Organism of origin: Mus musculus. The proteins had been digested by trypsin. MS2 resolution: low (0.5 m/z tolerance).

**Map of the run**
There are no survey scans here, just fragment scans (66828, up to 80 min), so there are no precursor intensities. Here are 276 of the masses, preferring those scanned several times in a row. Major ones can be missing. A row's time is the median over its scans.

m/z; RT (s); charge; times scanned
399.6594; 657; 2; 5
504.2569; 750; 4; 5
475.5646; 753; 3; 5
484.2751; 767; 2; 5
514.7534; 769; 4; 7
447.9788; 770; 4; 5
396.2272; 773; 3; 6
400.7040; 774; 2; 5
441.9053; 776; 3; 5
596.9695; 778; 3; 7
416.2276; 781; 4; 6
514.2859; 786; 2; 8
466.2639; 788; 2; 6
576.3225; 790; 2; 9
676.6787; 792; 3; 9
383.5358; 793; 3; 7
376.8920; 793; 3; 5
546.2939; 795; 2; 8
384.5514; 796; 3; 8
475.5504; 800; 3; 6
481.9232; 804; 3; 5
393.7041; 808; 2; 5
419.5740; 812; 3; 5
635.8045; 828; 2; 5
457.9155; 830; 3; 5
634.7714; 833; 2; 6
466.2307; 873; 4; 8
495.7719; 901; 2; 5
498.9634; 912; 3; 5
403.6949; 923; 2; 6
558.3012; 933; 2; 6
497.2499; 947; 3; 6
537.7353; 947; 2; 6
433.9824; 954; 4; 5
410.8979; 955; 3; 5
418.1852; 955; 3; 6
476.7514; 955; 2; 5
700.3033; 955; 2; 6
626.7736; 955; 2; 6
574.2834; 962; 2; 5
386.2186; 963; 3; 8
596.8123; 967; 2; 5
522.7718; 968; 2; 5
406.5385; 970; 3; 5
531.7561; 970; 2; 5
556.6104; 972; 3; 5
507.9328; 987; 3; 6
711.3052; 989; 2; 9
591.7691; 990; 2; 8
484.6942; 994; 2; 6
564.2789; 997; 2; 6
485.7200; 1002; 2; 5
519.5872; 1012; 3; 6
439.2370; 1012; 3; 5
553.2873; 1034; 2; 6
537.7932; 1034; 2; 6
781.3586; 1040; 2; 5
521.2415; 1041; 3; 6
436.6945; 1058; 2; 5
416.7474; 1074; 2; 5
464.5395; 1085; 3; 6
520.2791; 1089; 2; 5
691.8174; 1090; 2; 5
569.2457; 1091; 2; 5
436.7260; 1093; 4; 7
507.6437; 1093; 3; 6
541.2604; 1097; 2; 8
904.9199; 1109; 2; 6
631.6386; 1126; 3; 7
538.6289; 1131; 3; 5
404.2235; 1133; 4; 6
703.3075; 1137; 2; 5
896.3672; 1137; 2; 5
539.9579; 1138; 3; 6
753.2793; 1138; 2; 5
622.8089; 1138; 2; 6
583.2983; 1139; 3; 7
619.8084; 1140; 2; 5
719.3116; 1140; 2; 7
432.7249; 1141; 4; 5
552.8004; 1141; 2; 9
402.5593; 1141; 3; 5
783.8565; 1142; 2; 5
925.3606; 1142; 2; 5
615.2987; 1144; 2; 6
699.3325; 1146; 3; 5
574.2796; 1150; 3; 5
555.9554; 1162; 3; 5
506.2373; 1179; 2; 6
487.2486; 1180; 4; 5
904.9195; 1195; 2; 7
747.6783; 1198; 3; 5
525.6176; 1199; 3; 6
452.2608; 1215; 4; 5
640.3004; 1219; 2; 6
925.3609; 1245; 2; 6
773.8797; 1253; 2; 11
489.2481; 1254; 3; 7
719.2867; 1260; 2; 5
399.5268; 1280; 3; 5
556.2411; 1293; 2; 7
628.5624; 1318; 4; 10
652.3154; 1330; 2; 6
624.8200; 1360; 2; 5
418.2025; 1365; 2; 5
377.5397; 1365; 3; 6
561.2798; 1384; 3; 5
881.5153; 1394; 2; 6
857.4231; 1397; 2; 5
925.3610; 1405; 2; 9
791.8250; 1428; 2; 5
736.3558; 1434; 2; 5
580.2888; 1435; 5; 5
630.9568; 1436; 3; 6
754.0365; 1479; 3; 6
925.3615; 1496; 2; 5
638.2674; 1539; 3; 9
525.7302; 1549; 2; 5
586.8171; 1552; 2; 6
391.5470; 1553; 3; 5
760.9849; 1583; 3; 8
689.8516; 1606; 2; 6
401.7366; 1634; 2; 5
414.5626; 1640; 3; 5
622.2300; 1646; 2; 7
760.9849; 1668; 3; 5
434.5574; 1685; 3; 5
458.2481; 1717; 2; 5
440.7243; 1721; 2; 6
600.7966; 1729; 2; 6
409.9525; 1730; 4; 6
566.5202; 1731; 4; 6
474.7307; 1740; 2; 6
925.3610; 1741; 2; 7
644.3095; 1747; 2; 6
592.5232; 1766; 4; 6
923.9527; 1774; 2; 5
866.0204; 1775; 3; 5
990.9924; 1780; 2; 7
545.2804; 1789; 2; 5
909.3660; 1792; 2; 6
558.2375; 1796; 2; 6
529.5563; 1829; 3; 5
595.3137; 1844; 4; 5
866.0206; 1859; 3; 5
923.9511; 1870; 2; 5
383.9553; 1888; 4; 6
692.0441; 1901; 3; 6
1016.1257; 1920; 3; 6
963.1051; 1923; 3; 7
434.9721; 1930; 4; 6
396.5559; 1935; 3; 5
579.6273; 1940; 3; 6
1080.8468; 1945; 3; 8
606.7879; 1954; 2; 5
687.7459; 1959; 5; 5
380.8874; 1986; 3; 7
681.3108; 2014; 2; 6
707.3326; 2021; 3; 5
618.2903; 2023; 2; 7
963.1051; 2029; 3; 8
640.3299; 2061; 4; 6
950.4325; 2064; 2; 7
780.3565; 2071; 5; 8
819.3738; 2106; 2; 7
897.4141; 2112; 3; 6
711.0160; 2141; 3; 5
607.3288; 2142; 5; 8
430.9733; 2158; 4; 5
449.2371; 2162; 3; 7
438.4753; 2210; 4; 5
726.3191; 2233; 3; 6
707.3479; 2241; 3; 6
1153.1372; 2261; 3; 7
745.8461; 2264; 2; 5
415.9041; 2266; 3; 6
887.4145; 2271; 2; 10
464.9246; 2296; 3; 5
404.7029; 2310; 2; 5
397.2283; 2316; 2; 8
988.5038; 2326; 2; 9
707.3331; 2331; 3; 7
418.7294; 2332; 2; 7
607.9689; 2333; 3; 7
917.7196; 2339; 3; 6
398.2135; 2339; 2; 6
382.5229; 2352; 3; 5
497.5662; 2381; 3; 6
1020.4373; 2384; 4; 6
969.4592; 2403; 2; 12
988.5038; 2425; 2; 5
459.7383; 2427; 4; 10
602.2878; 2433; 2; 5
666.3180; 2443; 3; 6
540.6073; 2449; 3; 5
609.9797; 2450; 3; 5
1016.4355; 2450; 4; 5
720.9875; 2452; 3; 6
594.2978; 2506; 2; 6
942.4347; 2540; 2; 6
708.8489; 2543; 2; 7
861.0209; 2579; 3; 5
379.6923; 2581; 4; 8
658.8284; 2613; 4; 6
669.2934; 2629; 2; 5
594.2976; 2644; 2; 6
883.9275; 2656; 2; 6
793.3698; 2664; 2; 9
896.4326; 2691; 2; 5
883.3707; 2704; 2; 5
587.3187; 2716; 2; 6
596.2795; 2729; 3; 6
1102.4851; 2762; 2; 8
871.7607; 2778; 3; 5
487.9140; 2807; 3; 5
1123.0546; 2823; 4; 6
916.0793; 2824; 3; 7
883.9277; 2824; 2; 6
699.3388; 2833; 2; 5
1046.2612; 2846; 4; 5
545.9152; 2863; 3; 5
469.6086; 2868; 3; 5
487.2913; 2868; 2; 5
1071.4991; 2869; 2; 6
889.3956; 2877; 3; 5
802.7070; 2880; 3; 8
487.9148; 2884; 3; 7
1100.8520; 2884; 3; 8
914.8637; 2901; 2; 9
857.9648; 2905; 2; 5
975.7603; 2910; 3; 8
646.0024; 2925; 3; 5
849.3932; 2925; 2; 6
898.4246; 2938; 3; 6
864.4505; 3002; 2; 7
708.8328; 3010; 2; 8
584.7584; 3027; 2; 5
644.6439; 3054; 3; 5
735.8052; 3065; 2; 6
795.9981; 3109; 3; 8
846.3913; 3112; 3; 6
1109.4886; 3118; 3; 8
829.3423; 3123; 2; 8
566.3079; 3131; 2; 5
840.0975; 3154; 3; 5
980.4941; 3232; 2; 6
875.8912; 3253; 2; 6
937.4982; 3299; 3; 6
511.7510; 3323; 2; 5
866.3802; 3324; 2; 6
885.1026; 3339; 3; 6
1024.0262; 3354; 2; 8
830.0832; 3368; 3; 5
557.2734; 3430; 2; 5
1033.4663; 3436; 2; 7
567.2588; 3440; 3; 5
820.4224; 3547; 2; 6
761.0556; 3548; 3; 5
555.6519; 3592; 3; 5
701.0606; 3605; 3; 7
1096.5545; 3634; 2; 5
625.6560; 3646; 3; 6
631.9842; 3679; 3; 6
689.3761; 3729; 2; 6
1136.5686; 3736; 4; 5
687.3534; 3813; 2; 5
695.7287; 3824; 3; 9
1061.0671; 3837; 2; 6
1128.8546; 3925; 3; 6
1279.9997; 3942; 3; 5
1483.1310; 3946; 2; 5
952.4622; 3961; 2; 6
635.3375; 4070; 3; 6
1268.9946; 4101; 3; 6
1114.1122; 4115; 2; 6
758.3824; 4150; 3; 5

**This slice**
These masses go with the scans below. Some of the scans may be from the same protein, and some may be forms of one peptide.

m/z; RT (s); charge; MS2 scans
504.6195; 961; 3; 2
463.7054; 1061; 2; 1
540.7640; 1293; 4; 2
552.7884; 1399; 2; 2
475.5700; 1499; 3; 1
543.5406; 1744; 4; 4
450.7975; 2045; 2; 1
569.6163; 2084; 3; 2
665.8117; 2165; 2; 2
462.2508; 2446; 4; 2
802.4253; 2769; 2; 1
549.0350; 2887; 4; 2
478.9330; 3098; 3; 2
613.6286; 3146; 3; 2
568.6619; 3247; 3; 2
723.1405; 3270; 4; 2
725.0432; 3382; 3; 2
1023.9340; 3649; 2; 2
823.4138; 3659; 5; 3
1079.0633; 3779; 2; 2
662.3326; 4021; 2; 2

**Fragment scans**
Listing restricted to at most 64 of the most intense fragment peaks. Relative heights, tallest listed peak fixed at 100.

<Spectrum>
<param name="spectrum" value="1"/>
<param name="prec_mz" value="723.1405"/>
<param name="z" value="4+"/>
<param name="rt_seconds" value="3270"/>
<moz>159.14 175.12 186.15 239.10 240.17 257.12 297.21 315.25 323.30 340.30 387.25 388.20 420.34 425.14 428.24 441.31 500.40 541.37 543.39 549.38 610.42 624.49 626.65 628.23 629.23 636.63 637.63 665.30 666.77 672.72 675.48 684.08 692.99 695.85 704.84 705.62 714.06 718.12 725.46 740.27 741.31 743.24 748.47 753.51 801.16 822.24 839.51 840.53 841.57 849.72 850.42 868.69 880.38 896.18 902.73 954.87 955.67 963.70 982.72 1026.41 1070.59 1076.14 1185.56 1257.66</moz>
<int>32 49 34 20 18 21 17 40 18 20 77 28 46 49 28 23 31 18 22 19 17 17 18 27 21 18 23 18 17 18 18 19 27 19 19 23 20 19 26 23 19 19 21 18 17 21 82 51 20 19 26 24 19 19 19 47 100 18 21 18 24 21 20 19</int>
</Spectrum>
Peak labels: none
Match: unknown

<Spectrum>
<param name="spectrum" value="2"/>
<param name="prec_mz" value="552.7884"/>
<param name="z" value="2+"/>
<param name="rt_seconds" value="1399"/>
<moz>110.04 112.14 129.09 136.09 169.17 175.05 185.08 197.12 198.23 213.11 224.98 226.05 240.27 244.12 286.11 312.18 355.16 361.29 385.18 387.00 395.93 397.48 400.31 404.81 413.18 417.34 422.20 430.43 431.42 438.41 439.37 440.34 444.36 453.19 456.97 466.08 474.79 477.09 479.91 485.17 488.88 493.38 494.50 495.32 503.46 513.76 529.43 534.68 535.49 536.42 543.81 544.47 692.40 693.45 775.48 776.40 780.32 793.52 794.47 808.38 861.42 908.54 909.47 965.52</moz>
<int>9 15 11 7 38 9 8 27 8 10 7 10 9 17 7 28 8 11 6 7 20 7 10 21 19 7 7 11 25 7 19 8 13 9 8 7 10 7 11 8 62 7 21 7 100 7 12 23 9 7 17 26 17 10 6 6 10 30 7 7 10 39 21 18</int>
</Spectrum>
Peak labels: none
Match: unknown

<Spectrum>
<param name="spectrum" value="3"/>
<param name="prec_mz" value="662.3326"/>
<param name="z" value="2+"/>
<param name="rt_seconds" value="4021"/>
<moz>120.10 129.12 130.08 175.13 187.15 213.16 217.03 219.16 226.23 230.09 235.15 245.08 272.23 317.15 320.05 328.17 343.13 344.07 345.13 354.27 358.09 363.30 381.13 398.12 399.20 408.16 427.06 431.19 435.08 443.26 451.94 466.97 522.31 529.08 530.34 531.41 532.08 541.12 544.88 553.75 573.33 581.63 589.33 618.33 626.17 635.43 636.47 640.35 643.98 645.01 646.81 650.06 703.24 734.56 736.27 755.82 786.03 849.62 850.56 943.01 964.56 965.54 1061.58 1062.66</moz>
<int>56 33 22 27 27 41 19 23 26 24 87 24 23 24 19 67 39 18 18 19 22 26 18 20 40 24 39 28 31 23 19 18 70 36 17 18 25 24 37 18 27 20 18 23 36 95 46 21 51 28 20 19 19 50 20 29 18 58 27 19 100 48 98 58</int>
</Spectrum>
Peak labels:
175.13: y1 +R
522.31: y4 +SFI
635.43: y5 +I
734.56: y6 +V
849.62: y7 +D
964.56: y8 +D
1061.58: y9 +P
531.41: y9++
245.08: b2-H2O
235.15: a2
120.10: imm. F
636.47: y5 iso1
850.56: y7 iso1
965.54: y8 iso1
1062.66: y9 iso1
Match: DFPDDVISFIR - 98%

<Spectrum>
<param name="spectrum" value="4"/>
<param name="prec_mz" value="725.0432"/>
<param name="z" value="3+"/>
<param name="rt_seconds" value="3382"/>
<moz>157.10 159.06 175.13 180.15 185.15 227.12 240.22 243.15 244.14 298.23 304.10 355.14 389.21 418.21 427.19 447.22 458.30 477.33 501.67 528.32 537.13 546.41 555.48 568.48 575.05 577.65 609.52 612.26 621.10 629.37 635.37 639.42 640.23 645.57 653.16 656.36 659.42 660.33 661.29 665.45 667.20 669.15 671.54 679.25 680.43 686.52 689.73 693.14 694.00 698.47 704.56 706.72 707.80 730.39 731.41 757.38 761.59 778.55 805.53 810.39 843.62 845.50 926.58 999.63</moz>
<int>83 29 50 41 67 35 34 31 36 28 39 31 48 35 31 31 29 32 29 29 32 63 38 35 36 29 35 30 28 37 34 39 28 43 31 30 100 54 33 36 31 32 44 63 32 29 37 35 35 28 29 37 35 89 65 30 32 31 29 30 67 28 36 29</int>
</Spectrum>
Peak labels:
175.13: y1 +R
304.10: y2 +E
418.21: y3 +N
546.41: y4 +Q
659.42: y5 +L
730.39: y6 +A
843.62: y7 +L
689.73: y11++
810.39: y13++ +KI
185.15: b2 +AL
298.23: b3 +L
427.19: b4 +E
555.48: b5 +Q
805.53: b14-H2O++
157.10: a2 or y1-H2O
660.33: y5 iso1
Match: ALLEQKIEEEM[Oxidation]LALQNER - 99%

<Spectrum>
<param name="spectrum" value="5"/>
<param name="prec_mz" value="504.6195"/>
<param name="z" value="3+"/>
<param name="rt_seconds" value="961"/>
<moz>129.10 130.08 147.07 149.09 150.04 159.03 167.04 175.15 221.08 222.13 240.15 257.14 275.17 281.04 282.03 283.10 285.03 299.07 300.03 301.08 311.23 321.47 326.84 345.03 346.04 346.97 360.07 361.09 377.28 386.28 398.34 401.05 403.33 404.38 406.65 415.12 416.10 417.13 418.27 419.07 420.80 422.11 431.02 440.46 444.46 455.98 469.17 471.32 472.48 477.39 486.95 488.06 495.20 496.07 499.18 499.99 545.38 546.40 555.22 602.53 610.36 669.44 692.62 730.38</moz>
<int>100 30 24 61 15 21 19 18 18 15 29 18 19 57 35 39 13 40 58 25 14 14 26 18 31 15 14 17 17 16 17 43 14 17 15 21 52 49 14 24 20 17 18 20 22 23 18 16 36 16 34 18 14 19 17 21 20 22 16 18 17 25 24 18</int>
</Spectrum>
Peak labels:
147.07: y1 +K
275.17: y2 +K
403.33: y3 +Q
602.53: y5 +AQ
730.38: y6 +Q
692.62: y11++
404.38: b3 +KFQ
669.44: b5 +QH
129.10: y1-H2O
386.28: y3-NH3 or b3-H2O
555.22: b9++ or y9++
Match: KFQQHIQAQQKK - 99%

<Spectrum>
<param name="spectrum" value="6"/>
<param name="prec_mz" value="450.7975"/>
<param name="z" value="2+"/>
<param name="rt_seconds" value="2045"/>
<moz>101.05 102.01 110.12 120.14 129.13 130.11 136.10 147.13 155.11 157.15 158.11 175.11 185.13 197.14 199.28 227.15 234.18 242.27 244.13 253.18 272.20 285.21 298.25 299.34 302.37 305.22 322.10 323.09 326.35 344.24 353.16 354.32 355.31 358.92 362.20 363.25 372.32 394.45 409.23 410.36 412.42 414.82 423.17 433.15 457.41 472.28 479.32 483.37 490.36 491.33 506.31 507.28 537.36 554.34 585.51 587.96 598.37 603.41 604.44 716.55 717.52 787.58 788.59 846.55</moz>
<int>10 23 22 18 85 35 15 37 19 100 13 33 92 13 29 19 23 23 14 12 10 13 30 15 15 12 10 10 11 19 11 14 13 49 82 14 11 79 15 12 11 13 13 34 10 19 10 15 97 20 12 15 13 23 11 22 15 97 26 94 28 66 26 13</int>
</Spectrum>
Peak labels:
147.13: y1 +K
234.18: y2 +S
305.22: y3 +A
362.20: y4 +G
490.36: y5 +K
603.41: y6 +L
302.37: y6++
716.55: y7 +L
358.92: y7++
787.58: y8 +A
394.45: y8++
185.13: b2 +LA
298.25: b3 +L
129.13: y1-H2O
344.24: y4-H2O
472.28: y5-H2O
157.15: a2
363.25: y4 iso1
491.33: y5 iso1
604.44: y6 iso1
717.52: y7 iso1
788.59: y8 iso1
Match: LALLKGASK - 99%

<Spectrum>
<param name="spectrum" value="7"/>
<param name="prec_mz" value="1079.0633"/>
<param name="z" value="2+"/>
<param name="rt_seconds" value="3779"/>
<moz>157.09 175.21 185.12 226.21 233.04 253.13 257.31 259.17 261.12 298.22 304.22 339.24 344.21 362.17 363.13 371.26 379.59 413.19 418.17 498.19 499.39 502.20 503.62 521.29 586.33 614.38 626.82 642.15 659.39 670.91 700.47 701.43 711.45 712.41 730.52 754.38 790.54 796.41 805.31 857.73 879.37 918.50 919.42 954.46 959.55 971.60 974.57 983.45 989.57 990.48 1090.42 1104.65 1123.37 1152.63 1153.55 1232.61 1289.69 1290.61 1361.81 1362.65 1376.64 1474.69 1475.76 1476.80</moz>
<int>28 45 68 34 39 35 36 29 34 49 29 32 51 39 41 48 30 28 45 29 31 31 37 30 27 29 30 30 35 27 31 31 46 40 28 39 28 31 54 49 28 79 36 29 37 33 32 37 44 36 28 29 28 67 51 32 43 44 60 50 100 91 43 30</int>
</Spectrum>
Against scan 4, this peptide measures about 16.00 Da lighter. The peaks in common include that scan's b2, b3, y1, y2, y3, y5 and y6.
Peak labels:
175.21: y1 +R
304.22: y2 +E
418.17: y3 +N
659.39: y5 +LQ
730.52: y6 +A
974.57: y8 +ML
1232.61: y10 +EE
1361.81: y11 +E
1474.69: y12 +I
185.12: b2 +AL
298.22: b3 +L
796.41: b7
157.09: a2 or y1-H2O
1362.65: y11 iso1
1475.76: y12 iso1
Match: ALLEQKIEEEMLALQNER - 99%

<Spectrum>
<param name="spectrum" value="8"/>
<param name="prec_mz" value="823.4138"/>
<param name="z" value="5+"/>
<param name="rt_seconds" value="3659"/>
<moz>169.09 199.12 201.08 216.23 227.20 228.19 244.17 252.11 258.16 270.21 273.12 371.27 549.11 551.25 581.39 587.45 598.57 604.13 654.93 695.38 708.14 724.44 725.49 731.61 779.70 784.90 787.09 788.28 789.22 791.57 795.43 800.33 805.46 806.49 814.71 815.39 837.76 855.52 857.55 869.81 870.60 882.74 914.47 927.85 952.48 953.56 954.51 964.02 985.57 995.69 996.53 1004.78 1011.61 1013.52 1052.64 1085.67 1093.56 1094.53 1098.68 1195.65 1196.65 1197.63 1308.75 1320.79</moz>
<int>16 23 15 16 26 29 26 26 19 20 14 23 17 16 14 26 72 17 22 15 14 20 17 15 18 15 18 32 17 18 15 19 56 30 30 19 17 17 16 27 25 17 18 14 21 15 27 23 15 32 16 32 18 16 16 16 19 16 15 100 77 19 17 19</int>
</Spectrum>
Peak labels:
244.17: y2 +PK
587.45: y5 +PVF
724.44: y6 +H
954.51: y8 +TE
1011.61: y9 +G
1098.68: y10 +S
1195.65: y11 +P
598.57: y11++
1308.75: y12 +I
654.93: y12++
914.47: b8
1013.52: b9 +V
695.38: b12++ +TFQ
788.28: b14++ +GE
1004.78: b18++
227.20: y2-NH3
1196.65: y11 iso1
Match: SSDHKVMEVTFQGEYPATLVSQGAEIIPSGTEHPVFPK - 90%

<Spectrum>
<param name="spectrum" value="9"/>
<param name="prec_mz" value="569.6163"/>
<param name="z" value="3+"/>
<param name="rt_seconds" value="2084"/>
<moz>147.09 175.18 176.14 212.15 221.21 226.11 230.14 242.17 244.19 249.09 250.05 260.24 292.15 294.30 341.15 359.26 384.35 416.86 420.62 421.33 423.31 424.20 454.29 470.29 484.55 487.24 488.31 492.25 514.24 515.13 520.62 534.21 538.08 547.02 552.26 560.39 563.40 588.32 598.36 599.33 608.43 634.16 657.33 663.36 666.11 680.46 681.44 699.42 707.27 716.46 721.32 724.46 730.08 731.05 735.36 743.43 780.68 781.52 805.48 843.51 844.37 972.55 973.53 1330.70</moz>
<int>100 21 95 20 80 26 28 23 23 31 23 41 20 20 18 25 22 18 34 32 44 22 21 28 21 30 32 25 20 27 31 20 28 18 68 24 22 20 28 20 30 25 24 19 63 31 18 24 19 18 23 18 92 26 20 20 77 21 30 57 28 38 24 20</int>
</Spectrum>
Peak labels:
147.09: y1 +K
260.24: y2 +L
423.31: y3 +Y
212.15: y3++
552.26: y4 +E
680.46: y5 +Q
843.51: y6 +Y
972.55: y7 +E
608.43: y9++ +DK
1330.70: y10 +D
666.11: y10++
730.08: y11++ +K
780.68: y12++ +T
249.09: b2 +FT
492.25: b4 +KD
735.36: b6 +DK
514.24: b8++ +EY
724.46: b11++ +QEY
242.17: y2-H2O
663.36: y5-NH3
221.21: a2
359.26: b3-H2O or b6-H2O++
844.37: y6 iso1
973.53: y7 iso1
Match: FTKDDKEYQEYLK - 99%

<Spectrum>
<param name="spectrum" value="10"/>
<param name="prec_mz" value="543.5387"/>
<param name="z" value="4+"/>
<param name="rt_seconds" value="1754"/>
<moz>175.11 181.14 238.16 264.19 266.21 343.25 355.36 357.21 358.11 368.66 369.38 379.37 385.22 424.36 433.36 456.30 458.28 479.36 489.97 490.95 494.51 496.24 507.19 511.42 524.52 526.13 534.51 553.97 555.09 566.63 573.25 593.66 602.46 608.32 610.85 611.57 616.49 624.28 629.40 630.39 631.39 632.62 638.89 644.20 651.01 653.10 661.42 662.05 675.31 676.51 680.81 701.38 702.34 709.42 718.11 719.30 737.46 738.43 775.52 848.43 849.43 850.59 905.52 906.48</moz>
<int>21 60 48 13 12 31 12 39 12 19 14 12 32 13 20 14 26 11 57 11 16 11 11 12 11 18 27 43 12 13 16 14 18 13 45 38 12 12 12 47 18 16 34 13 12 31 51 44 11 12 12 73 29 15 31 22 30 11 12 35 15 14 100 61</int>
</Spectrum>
Peak labels:
175.11: y1 +R
573.25: y4 +NKR
433.36: y6++ +EY
489.97: y7++ +L
553.97: y8++ +Q
610.85: y9++ +N
661.42: y10++ +T
718.11: y11++ +L
379.37: b3 +LQH
507.19: b4 +Q
608.32: b5 +T
737.46: b6 +E
738.43: b6 iso1
Match: LQHQTELTNQLEYNKRR - 99%

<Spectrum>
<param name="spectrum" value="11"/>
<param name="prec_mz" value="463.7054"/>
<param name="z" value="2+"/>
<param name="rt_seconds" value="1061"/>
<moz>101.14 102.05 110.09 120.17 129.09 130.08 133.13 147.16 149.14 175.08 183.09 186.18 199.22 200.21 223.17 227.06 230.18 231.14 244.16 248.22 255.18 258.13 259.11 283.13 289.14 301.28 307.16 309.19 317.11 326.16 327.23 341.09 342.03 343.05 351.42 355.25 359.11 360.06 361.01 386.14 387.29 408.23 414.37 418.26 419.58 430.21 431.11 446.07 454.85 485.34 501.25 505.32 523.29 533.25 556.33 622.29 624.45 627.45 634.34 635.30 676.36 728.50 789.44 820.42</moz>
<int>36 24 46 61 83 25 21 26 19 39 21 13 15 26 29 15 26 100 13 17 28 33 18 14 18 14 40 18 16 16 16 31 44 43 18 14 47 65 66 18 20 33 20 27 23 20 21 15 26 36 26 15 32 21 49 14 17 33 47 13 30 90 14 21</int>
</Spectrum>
Peak labels:
147.16: y1 +K
307.16: y2 +C[Carbamidomethyl]
408.23: y3 +T
523.29: y4 +D
326.16: y5++ +Q
129.09: y1-H2O
289.14: y2-H2O
258.13: b2-H2O
386.14: b3-H2O
387.29: b3-NH3
501.25: b4-H2O
101.14: a1
248.22: a2
454.85: parent-H2O++
120.17: imm. F
Match: QFQDTC[Carbamidomethyl]K - 99%

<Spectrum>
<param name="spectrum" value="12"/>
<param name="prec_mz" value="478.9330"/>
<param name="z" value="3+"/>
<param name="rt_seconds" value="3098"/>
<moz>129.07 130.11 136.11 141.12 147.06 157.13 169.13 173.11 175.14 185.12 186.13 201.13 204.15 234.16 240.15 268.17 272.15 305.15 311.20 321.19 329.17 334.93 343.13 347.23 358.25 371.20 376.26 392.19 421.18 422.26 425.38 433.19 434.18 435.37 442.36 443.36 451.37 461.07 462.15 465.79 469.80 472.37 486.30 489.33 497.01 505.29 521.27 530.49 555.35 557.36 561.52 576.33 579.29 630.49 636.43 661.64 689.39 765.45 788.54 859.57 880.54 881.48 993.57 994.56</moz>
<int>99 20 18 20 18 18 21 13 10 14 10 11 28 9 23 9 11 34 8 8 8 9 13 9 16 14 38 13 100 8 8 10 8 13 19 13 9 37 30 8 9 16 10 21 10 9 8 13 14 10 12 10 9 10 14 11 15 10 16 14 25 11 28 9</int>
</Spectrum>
Peak labels:
147.06: y1 +K
204.15: y2 +G
305.15: y3 +T
376.26: y4 +A
489.33: y5 +L
636.43: y6 +F
765.45: y7 +E
880.54: y8 +D
993.57: y9 +I
561.52: y10++ +K
661.64: y12++ +AE
185.12: b2 +IA
442.36: b4 +EK
555.35: b5 +I
530.49: b9++
129.07: y1-H2O
358.25: y4-H2O
157.13: a2
881.48: y8 iso1
994.56: y9 iso1
Match: IAEKIDEFLATGK - 99%

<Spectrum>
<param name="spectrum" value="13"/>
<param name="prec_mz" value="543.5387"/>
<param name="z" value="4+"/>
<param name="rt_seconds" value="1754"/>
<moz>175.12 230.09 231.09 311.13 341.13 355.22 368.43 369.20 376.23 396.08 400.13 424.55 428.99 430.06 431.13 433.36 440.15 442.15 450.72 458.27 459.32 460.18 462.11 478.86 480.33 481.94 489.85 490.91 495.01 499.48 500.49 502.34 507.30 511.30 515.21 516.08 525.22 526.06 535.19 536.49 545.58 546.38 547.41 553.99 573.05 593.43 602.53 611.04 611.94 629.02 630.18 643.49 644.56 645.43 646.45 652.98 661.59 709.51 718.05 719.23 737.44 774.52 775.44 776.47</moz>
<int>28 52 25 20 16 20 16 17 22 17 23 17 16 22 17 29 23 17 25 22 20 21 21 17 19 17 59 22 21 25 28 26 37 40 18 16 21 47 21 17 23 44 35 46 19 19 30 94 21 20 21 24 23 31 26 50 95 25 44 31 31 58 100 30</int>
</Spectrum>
Same precursor as scan 10 and at about the same time. Shared peaks include scan 10's b4, b6, y1, y7++, y8++, y9++, y10++ and y11++.
Peak labels:
175.12: y1 +R
489.85: y7++
553.99: y8++ +Q
611.04: y9++ +N
661.59: y10++ +T
718.05: y11++ +L
507.30: b4
737.44: b6 +TE
Match: LQHQTELTNQLEYNKRR - 99%

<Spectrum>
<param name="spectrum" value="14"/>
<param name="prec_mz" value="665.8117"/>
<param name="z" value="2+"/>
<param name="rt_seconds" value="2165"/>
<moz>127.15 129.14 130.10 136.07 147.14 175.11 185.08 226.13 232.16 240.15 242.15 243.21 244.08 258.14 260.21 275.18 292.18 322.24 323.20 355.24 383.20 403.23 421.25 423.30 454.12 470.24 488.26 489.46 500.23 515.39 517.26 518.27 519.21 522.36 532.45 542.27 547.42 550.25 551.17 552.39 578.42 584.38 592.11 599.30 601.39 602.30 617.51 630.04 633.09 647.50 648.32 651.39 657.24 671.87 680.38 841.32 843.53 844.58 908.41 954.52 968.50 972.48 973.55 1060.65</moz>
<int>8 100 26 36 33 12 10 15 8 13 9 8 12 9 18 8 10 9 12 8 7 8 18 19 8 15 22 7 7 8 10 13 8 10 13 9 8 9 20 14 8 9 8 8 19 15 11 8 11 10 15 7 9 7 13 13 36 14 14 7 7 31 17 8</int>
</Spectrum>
Against scan 9, the neutral mass is about 376.22 Da lighter. The peaks in common include scan 9's y1, y2, y3, y5, y6 and y7.
Peak labels:
147.14: y1 +K
260.21: y2 +L
423.30: y3 +Y
680.38: y5 +QE
843.53: y6 +Y
972.48: y7 +E
488.26: b4
651.39: b5 +Y
908.41: b7 +QE
129.14: y1-H2O
242.15: y2-H2O
954.52: y7-H2O
470.24: b4-H2O
136.07: imm. Y
844.58: y6 iso1
973.55: y7 iso1
Match: DDKEYQEYLK - 99%

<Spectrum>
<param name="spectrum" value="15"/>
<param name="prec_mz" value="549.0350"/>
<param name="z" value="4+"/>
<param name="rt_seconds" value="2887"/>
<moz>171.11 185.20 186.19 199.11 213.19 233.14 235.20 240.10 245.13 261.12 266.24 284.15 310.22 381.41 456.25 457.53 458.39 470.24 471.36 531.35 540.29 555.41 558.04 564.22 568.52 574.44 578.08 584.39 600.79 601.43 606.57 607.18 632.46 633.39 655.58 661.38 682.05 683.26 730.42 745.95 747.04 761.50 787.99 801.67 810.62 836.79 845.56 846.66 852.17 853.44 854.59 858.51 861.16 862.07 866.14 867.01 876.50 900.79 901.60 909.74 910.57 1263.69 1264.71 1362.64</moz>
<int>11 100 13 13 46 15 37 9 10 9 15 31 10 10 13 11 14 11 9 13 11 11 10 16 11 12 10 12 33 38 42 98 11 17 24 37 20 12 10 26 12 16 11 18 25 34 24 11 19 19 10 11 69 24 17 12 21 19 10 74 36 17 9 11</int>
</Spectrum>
Peak labels:
284.15: y2 +HK
470.24: y3 +W
633.39: y4 +Y
761.50: y5 +K
381.41: y5++
876.50: y6 +D
1263.69: y9 +NC[Carbamidomethyl]L
632.46: y9++
1362.64: y10 +V
682.05: y10++
745.95: y11++ +K
810.62: y12++ +E
861.16: y13++ +T
909.74: y14++ +P
661.38: y15+++ +Y
213.19: b2 +IV
574.44: b5 +YPT
266.24: y2-H2O
858.51: y6-H2O
853.44: b14-H2O++
185.20: a2
1264.71: y9 iso1
Match: IVYPTEKVNC[Carbamidomethyl]LDKYWHK - 99%

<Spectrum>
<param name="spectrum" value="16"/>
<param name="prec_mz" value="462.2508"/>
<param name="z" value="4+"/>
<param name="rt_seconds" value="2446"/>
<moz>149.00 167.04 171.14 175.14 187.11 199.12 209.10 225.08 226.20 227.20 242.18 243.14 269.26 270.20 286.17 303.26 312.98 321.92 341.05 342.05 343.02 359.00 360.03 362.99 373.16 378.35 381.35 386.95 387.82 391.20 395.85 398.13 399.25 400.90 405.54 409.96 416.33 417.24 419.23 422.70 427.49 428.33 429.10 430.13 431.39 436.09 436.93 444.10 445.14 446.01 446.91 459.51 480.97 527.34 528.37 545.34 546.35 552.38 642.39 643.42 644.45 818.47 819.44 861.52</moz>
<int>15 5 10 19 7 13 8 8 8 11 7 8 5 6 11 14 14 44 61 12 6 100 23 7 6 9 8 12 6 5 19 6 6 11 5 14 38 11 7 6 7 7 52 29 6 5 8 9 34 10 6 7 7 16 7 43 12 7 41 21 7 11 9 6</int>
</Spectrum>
Peak labels:
175.14: y1 +R
303.26: y2 +Q
416.33: y3 +L
545.34: y4 +E
642.39: y5 +P
321.92: y5++
243.14: b2 +NK
428.33: b4 +GK
818.47: b8
409.96: b8++
459.51: b9++ +V
552.38: b11++ +AD
286.17: y2-NH3
399.25: y3-NH3
527.34: y4-H2O
225.08: b2-H2O
400.90: b8-H2O++
417.24: y3 iso1
546.35: y4 iso1
643.42: y5 iso1
Match: NKGKGFSVVADTPELQR - 99%

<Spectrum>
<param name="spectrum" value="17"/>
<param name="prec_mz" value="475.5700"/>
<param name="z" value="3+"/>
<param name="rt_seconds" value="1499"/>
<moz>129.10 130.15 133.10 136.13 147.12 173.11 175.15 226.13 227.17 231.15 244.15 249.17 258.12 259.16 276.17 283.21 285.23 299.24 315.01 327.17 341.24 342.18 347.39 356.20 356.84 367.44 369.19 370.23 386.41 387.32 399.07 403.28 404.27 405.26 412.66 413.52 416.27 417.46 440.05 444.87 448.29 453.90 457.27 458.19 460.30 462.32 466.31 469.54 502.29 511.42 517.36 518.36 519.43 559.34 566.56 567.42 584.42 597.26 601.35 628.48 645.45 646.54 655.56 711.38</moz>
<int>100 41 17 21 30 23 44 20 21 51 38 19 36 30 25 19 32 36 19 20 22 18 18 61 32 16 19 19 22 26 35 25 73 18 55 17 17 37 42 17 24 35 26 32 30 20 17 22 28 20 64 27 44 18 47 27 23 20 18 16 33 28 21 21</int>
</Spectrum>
Peak labels:
175.15: y1 +R
517.36: y4 +IQT
645.45: y5 +K
403.28: y6++ +C[Carbamidomethyl]
453.90: y7++ +T
276.17: y2 or b2
404.27: y3 or b3
511.42: y8++ or b8++
518.36: y4 iso1
Match: QFQDTC[Carbamidomethyl]KIQTR - 99%

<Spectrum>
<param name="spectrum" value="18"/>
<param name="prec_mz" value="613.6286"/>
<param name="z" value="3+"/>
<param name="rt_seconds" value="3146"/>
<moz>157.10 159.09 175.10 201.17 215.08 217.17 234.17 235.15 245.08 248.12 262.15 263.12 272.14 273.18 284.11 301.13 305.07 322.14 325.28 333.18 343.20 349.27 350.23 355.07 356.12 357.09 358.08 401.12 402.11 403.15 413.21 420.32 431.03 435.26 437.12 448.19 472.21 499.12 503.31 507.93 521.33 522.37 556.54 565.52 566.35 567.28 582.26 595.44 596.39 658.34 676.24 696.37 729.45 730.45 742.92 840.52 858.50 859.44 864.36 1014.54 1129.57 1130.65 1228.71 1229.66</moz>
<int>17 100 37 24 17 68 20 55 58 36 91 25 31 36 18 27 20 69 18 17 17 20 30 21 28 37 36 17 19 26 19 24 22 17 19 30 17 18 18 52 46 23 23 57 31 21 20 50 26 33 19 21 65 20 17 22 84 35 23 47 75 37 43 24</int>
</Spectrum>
Peak labels:
175.10: y1 +R
262.15: y2 +S
349.27: y3 +S
420.32: y4 +A
1014.54: y10
507.93: y10++
742.92: y14++
864.36: y16++ +NE
355.07: b3 +[Gln->pyro-Glu]-QNE
356.12: b6++ +ERA
413.21: b7++ +N
157.10: y1-H2O
402.11: y4-H2O
403.15: y4-NH3
Match: [Gln->pyro-Glu]-QNEERANPKANSPASSR - 99%

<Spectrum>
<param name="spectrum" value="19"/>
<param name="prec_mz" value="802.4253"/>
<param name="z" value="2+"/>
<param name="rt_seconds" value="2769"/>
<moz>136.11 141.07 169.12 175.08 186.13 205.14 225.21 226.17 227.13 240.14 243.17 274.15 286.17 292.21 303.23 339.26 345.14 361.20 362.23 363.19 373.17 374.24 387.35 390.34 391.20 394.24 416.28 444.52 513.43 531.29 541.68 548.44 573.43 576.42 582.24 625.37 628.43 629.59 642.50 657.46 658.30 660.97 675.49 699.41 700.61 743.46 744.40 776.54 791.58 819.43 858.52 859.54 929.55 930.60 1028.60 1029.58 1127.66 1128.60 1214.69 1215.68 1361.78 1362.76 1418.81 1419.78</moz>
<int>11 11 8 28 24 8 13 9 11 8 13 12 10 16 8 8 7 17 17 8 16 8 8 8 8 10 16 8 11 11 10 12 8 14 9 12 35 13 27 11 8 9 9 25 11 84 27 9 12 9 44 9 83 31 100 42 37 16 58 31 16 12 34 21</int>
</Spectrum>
Against scan 16, this peptide measures about 242.14 Da lighter. Recurring here: scan 16's y1, y2, y3 and y5. Moved by the same mass: that scan's b4 to 186.13 (b2 here), b8 to 576.42 (b6 here).
Peak labels:
175.08: y1 +R
303.23: y2 +Q
416.28: y3 +L
642.50: y5 +PE
743.46: y6 +T
858.52: y7 +D
929.55: y8 +A
1028.60: y9 +V
1127.66: y10 +V
1214.69: y11 +S
1361.78: y12 +F
1418.81: y13 +G
186.13: b2 +GK
243.17: b3 +G
390.34: b4 +F
576.42: b6 +SV
675.49: b7 +V
286.17: y2-NH3
625.37: y5-NH3
169.12: b2-NH3
225.21: b3-H2O
373.17: b4-NH3
657.46: b7-H2O
548.44: a6
744.40: y6 iso1
859.54: y7 iso1
930.60: y8 iso1
1029.58: y9 iso1
1128.60: y10 iso1
1215.68: y11 iso1
1362.76: y12 iso1
1419.78: y13 iso1
Match: GKGFSVVADTPELQR - 99%

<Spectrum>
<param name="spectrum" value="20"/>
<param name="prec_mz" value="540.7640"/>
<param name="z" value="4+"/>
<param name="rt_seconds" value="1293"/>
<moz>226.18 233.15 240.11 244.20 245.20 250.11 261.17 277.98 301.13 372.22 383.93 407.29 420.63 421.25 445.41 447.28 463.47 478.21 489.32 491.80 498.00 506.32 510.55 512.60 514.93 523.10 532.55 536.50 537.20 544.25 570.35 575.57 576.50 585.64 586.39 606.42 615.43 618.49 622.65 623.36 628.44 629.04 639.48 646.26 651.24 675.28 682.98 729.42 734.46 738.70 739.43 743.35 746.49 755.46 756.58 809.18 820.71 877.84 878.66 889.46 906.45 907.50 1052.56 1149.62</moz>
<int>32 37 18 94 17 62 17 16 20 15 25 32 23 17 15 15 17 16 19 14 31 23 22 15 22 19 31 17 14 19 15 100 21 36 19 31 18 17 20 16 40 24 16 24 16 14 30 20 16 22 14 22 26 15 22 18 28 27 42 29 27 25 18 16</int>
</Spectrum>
Peak labels:
244.20: y2 +PK
407.29: y3 +Y
544.25: y4 +H
615.43: y5 +A
729.42: y6 +N
889.46: y7 +C[Carbamidomethyl]
1052.56: y8 +Y
1149.62: y9 +P
575.57: y9++
639.48: y10++ +K
512.60: y12+++ +EK
628.44: y15+++ +KGY
682.98: y16+++ +Y
277.98: b2 +NY
463.47: b4 +KG
755.46: b6 +YE
506.32: b8++ +KK
478.21: b11+++ +PYC[Carbamidomethyl]
809.18: b13++ +NA
226.18: y2-H2O
261.17: b2-NH3
250.11: a2
445.41: y7++ or b4-H2O
585.64: b14+++ or y14+++
877.84: b14++ or y14++
536.50: parent-H2O++++
Match: NYKGYEKKPYC[Carbamidomethyl]NAHYPK - 99%

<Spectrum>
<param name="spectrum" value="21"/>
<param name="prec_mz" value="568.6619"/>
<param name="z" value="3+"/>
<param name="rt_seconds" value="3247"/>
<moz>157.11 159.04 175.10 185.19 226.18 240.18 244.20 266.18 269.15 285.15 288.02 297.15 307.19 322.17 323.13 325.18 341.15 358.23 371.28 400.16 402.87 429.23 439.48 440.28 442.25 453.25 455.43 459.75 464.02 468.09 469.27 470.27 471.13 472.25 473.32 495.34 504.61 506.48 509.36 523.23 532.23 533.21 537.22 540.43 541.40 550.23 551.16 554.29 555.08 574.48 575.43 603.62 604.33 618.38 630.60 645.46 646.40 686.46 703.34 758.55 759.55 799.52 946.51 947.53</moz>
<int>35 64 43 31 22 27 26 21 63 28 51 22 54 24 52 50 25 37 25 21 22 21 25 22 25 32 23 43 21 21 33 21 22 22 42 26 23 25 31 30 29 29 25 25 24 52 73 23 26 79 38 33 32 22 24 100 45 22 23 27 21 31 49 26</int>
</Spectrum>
Against scan 12, the neutral mass is about 269.19 Da heavier. Recurring here: scan 12's b2 and b4. Moved by the same mass: that scan's y2 to 473.32 (y4 here), y3 to 574.48 (y5 here), y4 to 645.46 (y6 here), y5 to 758.55 (y7 here).
Peak labels:
175.10: y1 +R
473.32: y4 +GKL
574.48: y5 +T
645.46: y6 +A
758.55: y7 +L
453.25: y8++ +F
185.19: b2 +IA
442.25: b4 +EK
799.52: b7 +IDE
400.16: b7++
946.51: b8 +F
157.11: y1-H2O or a2
646.40: y6 iso1
947.53: b8 iso1
Match: IAEKIDEFLATGKLR - 99%

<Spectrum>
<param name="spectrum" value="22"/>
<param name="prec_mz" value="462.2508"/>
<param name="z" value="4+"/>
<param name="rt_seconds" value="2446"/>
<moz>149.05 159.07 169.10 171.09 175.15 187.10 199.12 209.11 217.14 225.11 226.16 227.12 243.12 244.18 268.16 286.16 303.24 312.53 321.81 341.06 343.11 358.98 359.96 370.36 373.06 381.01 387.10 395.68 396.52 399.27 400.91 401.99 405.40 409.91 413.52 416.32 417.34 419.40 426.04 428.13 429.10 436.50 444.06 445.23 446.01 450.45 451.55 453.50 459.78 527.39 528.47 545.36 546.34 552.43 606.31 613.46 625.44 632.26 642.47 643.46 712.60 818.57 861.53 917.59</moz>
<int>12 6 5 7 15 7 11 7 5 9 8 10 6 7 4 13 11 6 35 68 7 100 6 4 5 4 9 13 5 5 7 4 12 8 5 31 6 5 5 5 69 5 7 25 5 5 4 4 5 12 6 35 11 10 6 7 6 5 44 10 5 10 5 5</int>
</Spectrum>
The same precursor as scan 16 and at about the same time. Recurring here: that scan's b8++, b11++, y1, y2, y3, y4, y5 and y5++.
Peak labels:
175.15: y1 +R
303.24: y2 +Q
416.32: y3 +L
545.36: y4 +E
642.47: y5 +P
321.81: y5++
818.57: b8
409.91: b8++
917.59: b9 +V
552.43: b11++ +AD
286.16: y2-NH3
399.27: y3-NH3
527.39: y4-H2O
225.11: b2-H2O
417.34: y3 iso1
528.47: y4-H2O iso1
546.34: y4 iso1
643.46: y5 iso1
Match: NKGKGFSVVADTPELQR - 99%

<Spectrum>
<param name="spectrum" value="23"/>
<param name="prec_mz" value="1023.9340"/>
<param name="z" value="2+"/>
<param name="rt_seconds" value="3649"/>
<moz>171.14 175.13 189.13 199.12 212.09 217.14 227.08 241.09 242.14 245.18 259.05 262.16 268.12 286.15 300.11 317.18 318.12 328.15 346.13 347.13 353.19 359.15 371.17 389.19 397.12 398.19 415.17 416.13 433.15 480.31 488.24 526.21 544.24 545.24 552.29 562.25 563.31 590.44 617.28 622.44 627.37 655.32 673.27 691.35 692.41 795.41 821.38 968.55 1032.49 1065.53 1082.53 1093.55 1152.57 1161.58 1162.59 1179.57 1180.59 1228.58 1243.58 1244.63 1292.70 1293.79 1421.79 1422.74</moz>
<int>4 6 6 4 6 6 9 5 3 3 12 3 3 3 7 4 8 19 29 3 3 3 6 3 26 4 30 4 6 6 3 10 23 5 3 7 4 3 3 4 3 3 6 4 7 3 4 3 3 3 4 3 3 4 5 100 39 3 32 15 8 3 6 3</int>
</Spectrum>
Peak labels:
175.13: y1 +R
262.16: y2 +S
480.31: y4 +FA
627.37: y5 +M[Oxidation]
1032.49: y8 +FEE
1243.58: y10 +PN
622.44: y10++
346.13: b3 +[Acetyl]-SDT
433.15: b4 +S
562.25: b5 +E
691.35: b6 +E
1162.59: b10
227.08: b2-H2O
328.15: b3-H2O
415.17: b4-H2O
544.24: b5-H2O
673.27: b6-H2O
217.14: a2
318.12: a3
1244.63: y10 iso1
Match: [Acetyl]-SDTSEEIPNFEEM[Oxidation]FASR - 99%

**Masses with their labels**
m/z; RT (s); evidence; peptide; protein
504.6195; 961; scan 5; KFQQHIQAQQKK; Taok1
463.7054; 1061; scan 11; QFQDTC[Carbamidomethyl]K; Taok1 (or a close relative)
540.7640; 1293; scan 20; NYKGYEKKPYC[Carbamidomethyl]NAHYPK; Lasp1 (or a close relative)
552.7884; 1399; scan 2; unknown; -
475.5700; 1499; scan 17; QFQDTC[Carbamidomethyl]KIQTR; Taok1
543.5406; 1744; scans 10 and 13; LQHQTELTNQLEYNKRR; Taok1
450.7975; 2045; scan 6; LALLKGASK; D8Ertd738e
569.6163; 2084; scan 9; FTKDDKEYQEYLK; Ramac
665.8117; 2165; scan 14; DDKEYQEYLK; Ramac
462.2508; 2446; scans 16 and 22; NKGKGFSVVADTPELQR; Lasp1
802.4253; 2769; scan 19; GKGFSVVADTPELQR; Lasp1
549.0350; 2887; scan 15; IVYPTEKVNC[Carbamidomethyl]LDKYWHK; Lasp1
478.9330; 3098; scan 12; IAEKIDEFLATGK; Polb
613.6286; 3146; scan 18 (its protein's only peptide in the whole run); [Gln->pyro-Glu]-QNEERANPKANSPASSR; Gm3414 (rests on one peptide)
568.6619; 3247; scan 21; IAEKIDEFLATGKLR; Polb
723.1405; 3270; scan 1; unknown; -
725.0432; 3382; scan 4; ALLEQKIEEEM[Oxidation]LALQNER; Taok1
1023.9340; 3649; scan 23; [Acetyl]-SDTSEEIPNFEEM[Oxidation]FASR; Ramac
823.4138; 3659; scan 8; SSDHKVMEVTFQGEYPATLVSQGAEIIPSGTEHPVFPK; Nufip2
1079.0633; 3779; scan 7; ALLEQKIEEEMLALQNER; Taok1
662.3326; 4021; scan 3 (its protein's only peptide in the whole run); DFPDDVISFIR; Sema3d (rests on one peptide)

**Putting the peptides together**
- Scans 4, 5, 7, 10, 11, 13 and 17: 5 peptides of Serine/threonine-protein kinase TAO1 (Taok1, Q5F2E8). These scans cover residues 535-546, 680-696, 725-735 and 843-860 of its 1001 residues. 1 of the peptides could also come from a close relative.
- Scans 9, 14 and 23: 3 peptides of RNA guanine-N7 methyltransferase activating subunit (Ramac, Q9CQY2). These scans cover residues 2-31 of its 119 residues.
- Scans 12 and 21: 2 peptides of DNA polymerase beta (Polb, Q8K409). These scans cover residues 69-83 of its 335 residues.
- Scans 15, 16, 19, 20 and 22: 4 peptides of LIM and SH3 domain protein 1 (Lasp1, Q61792). These scans cover residues 11-27, 43-59 and 93-109 of its 263 residues. 1 of the peptides could also come from a close relative.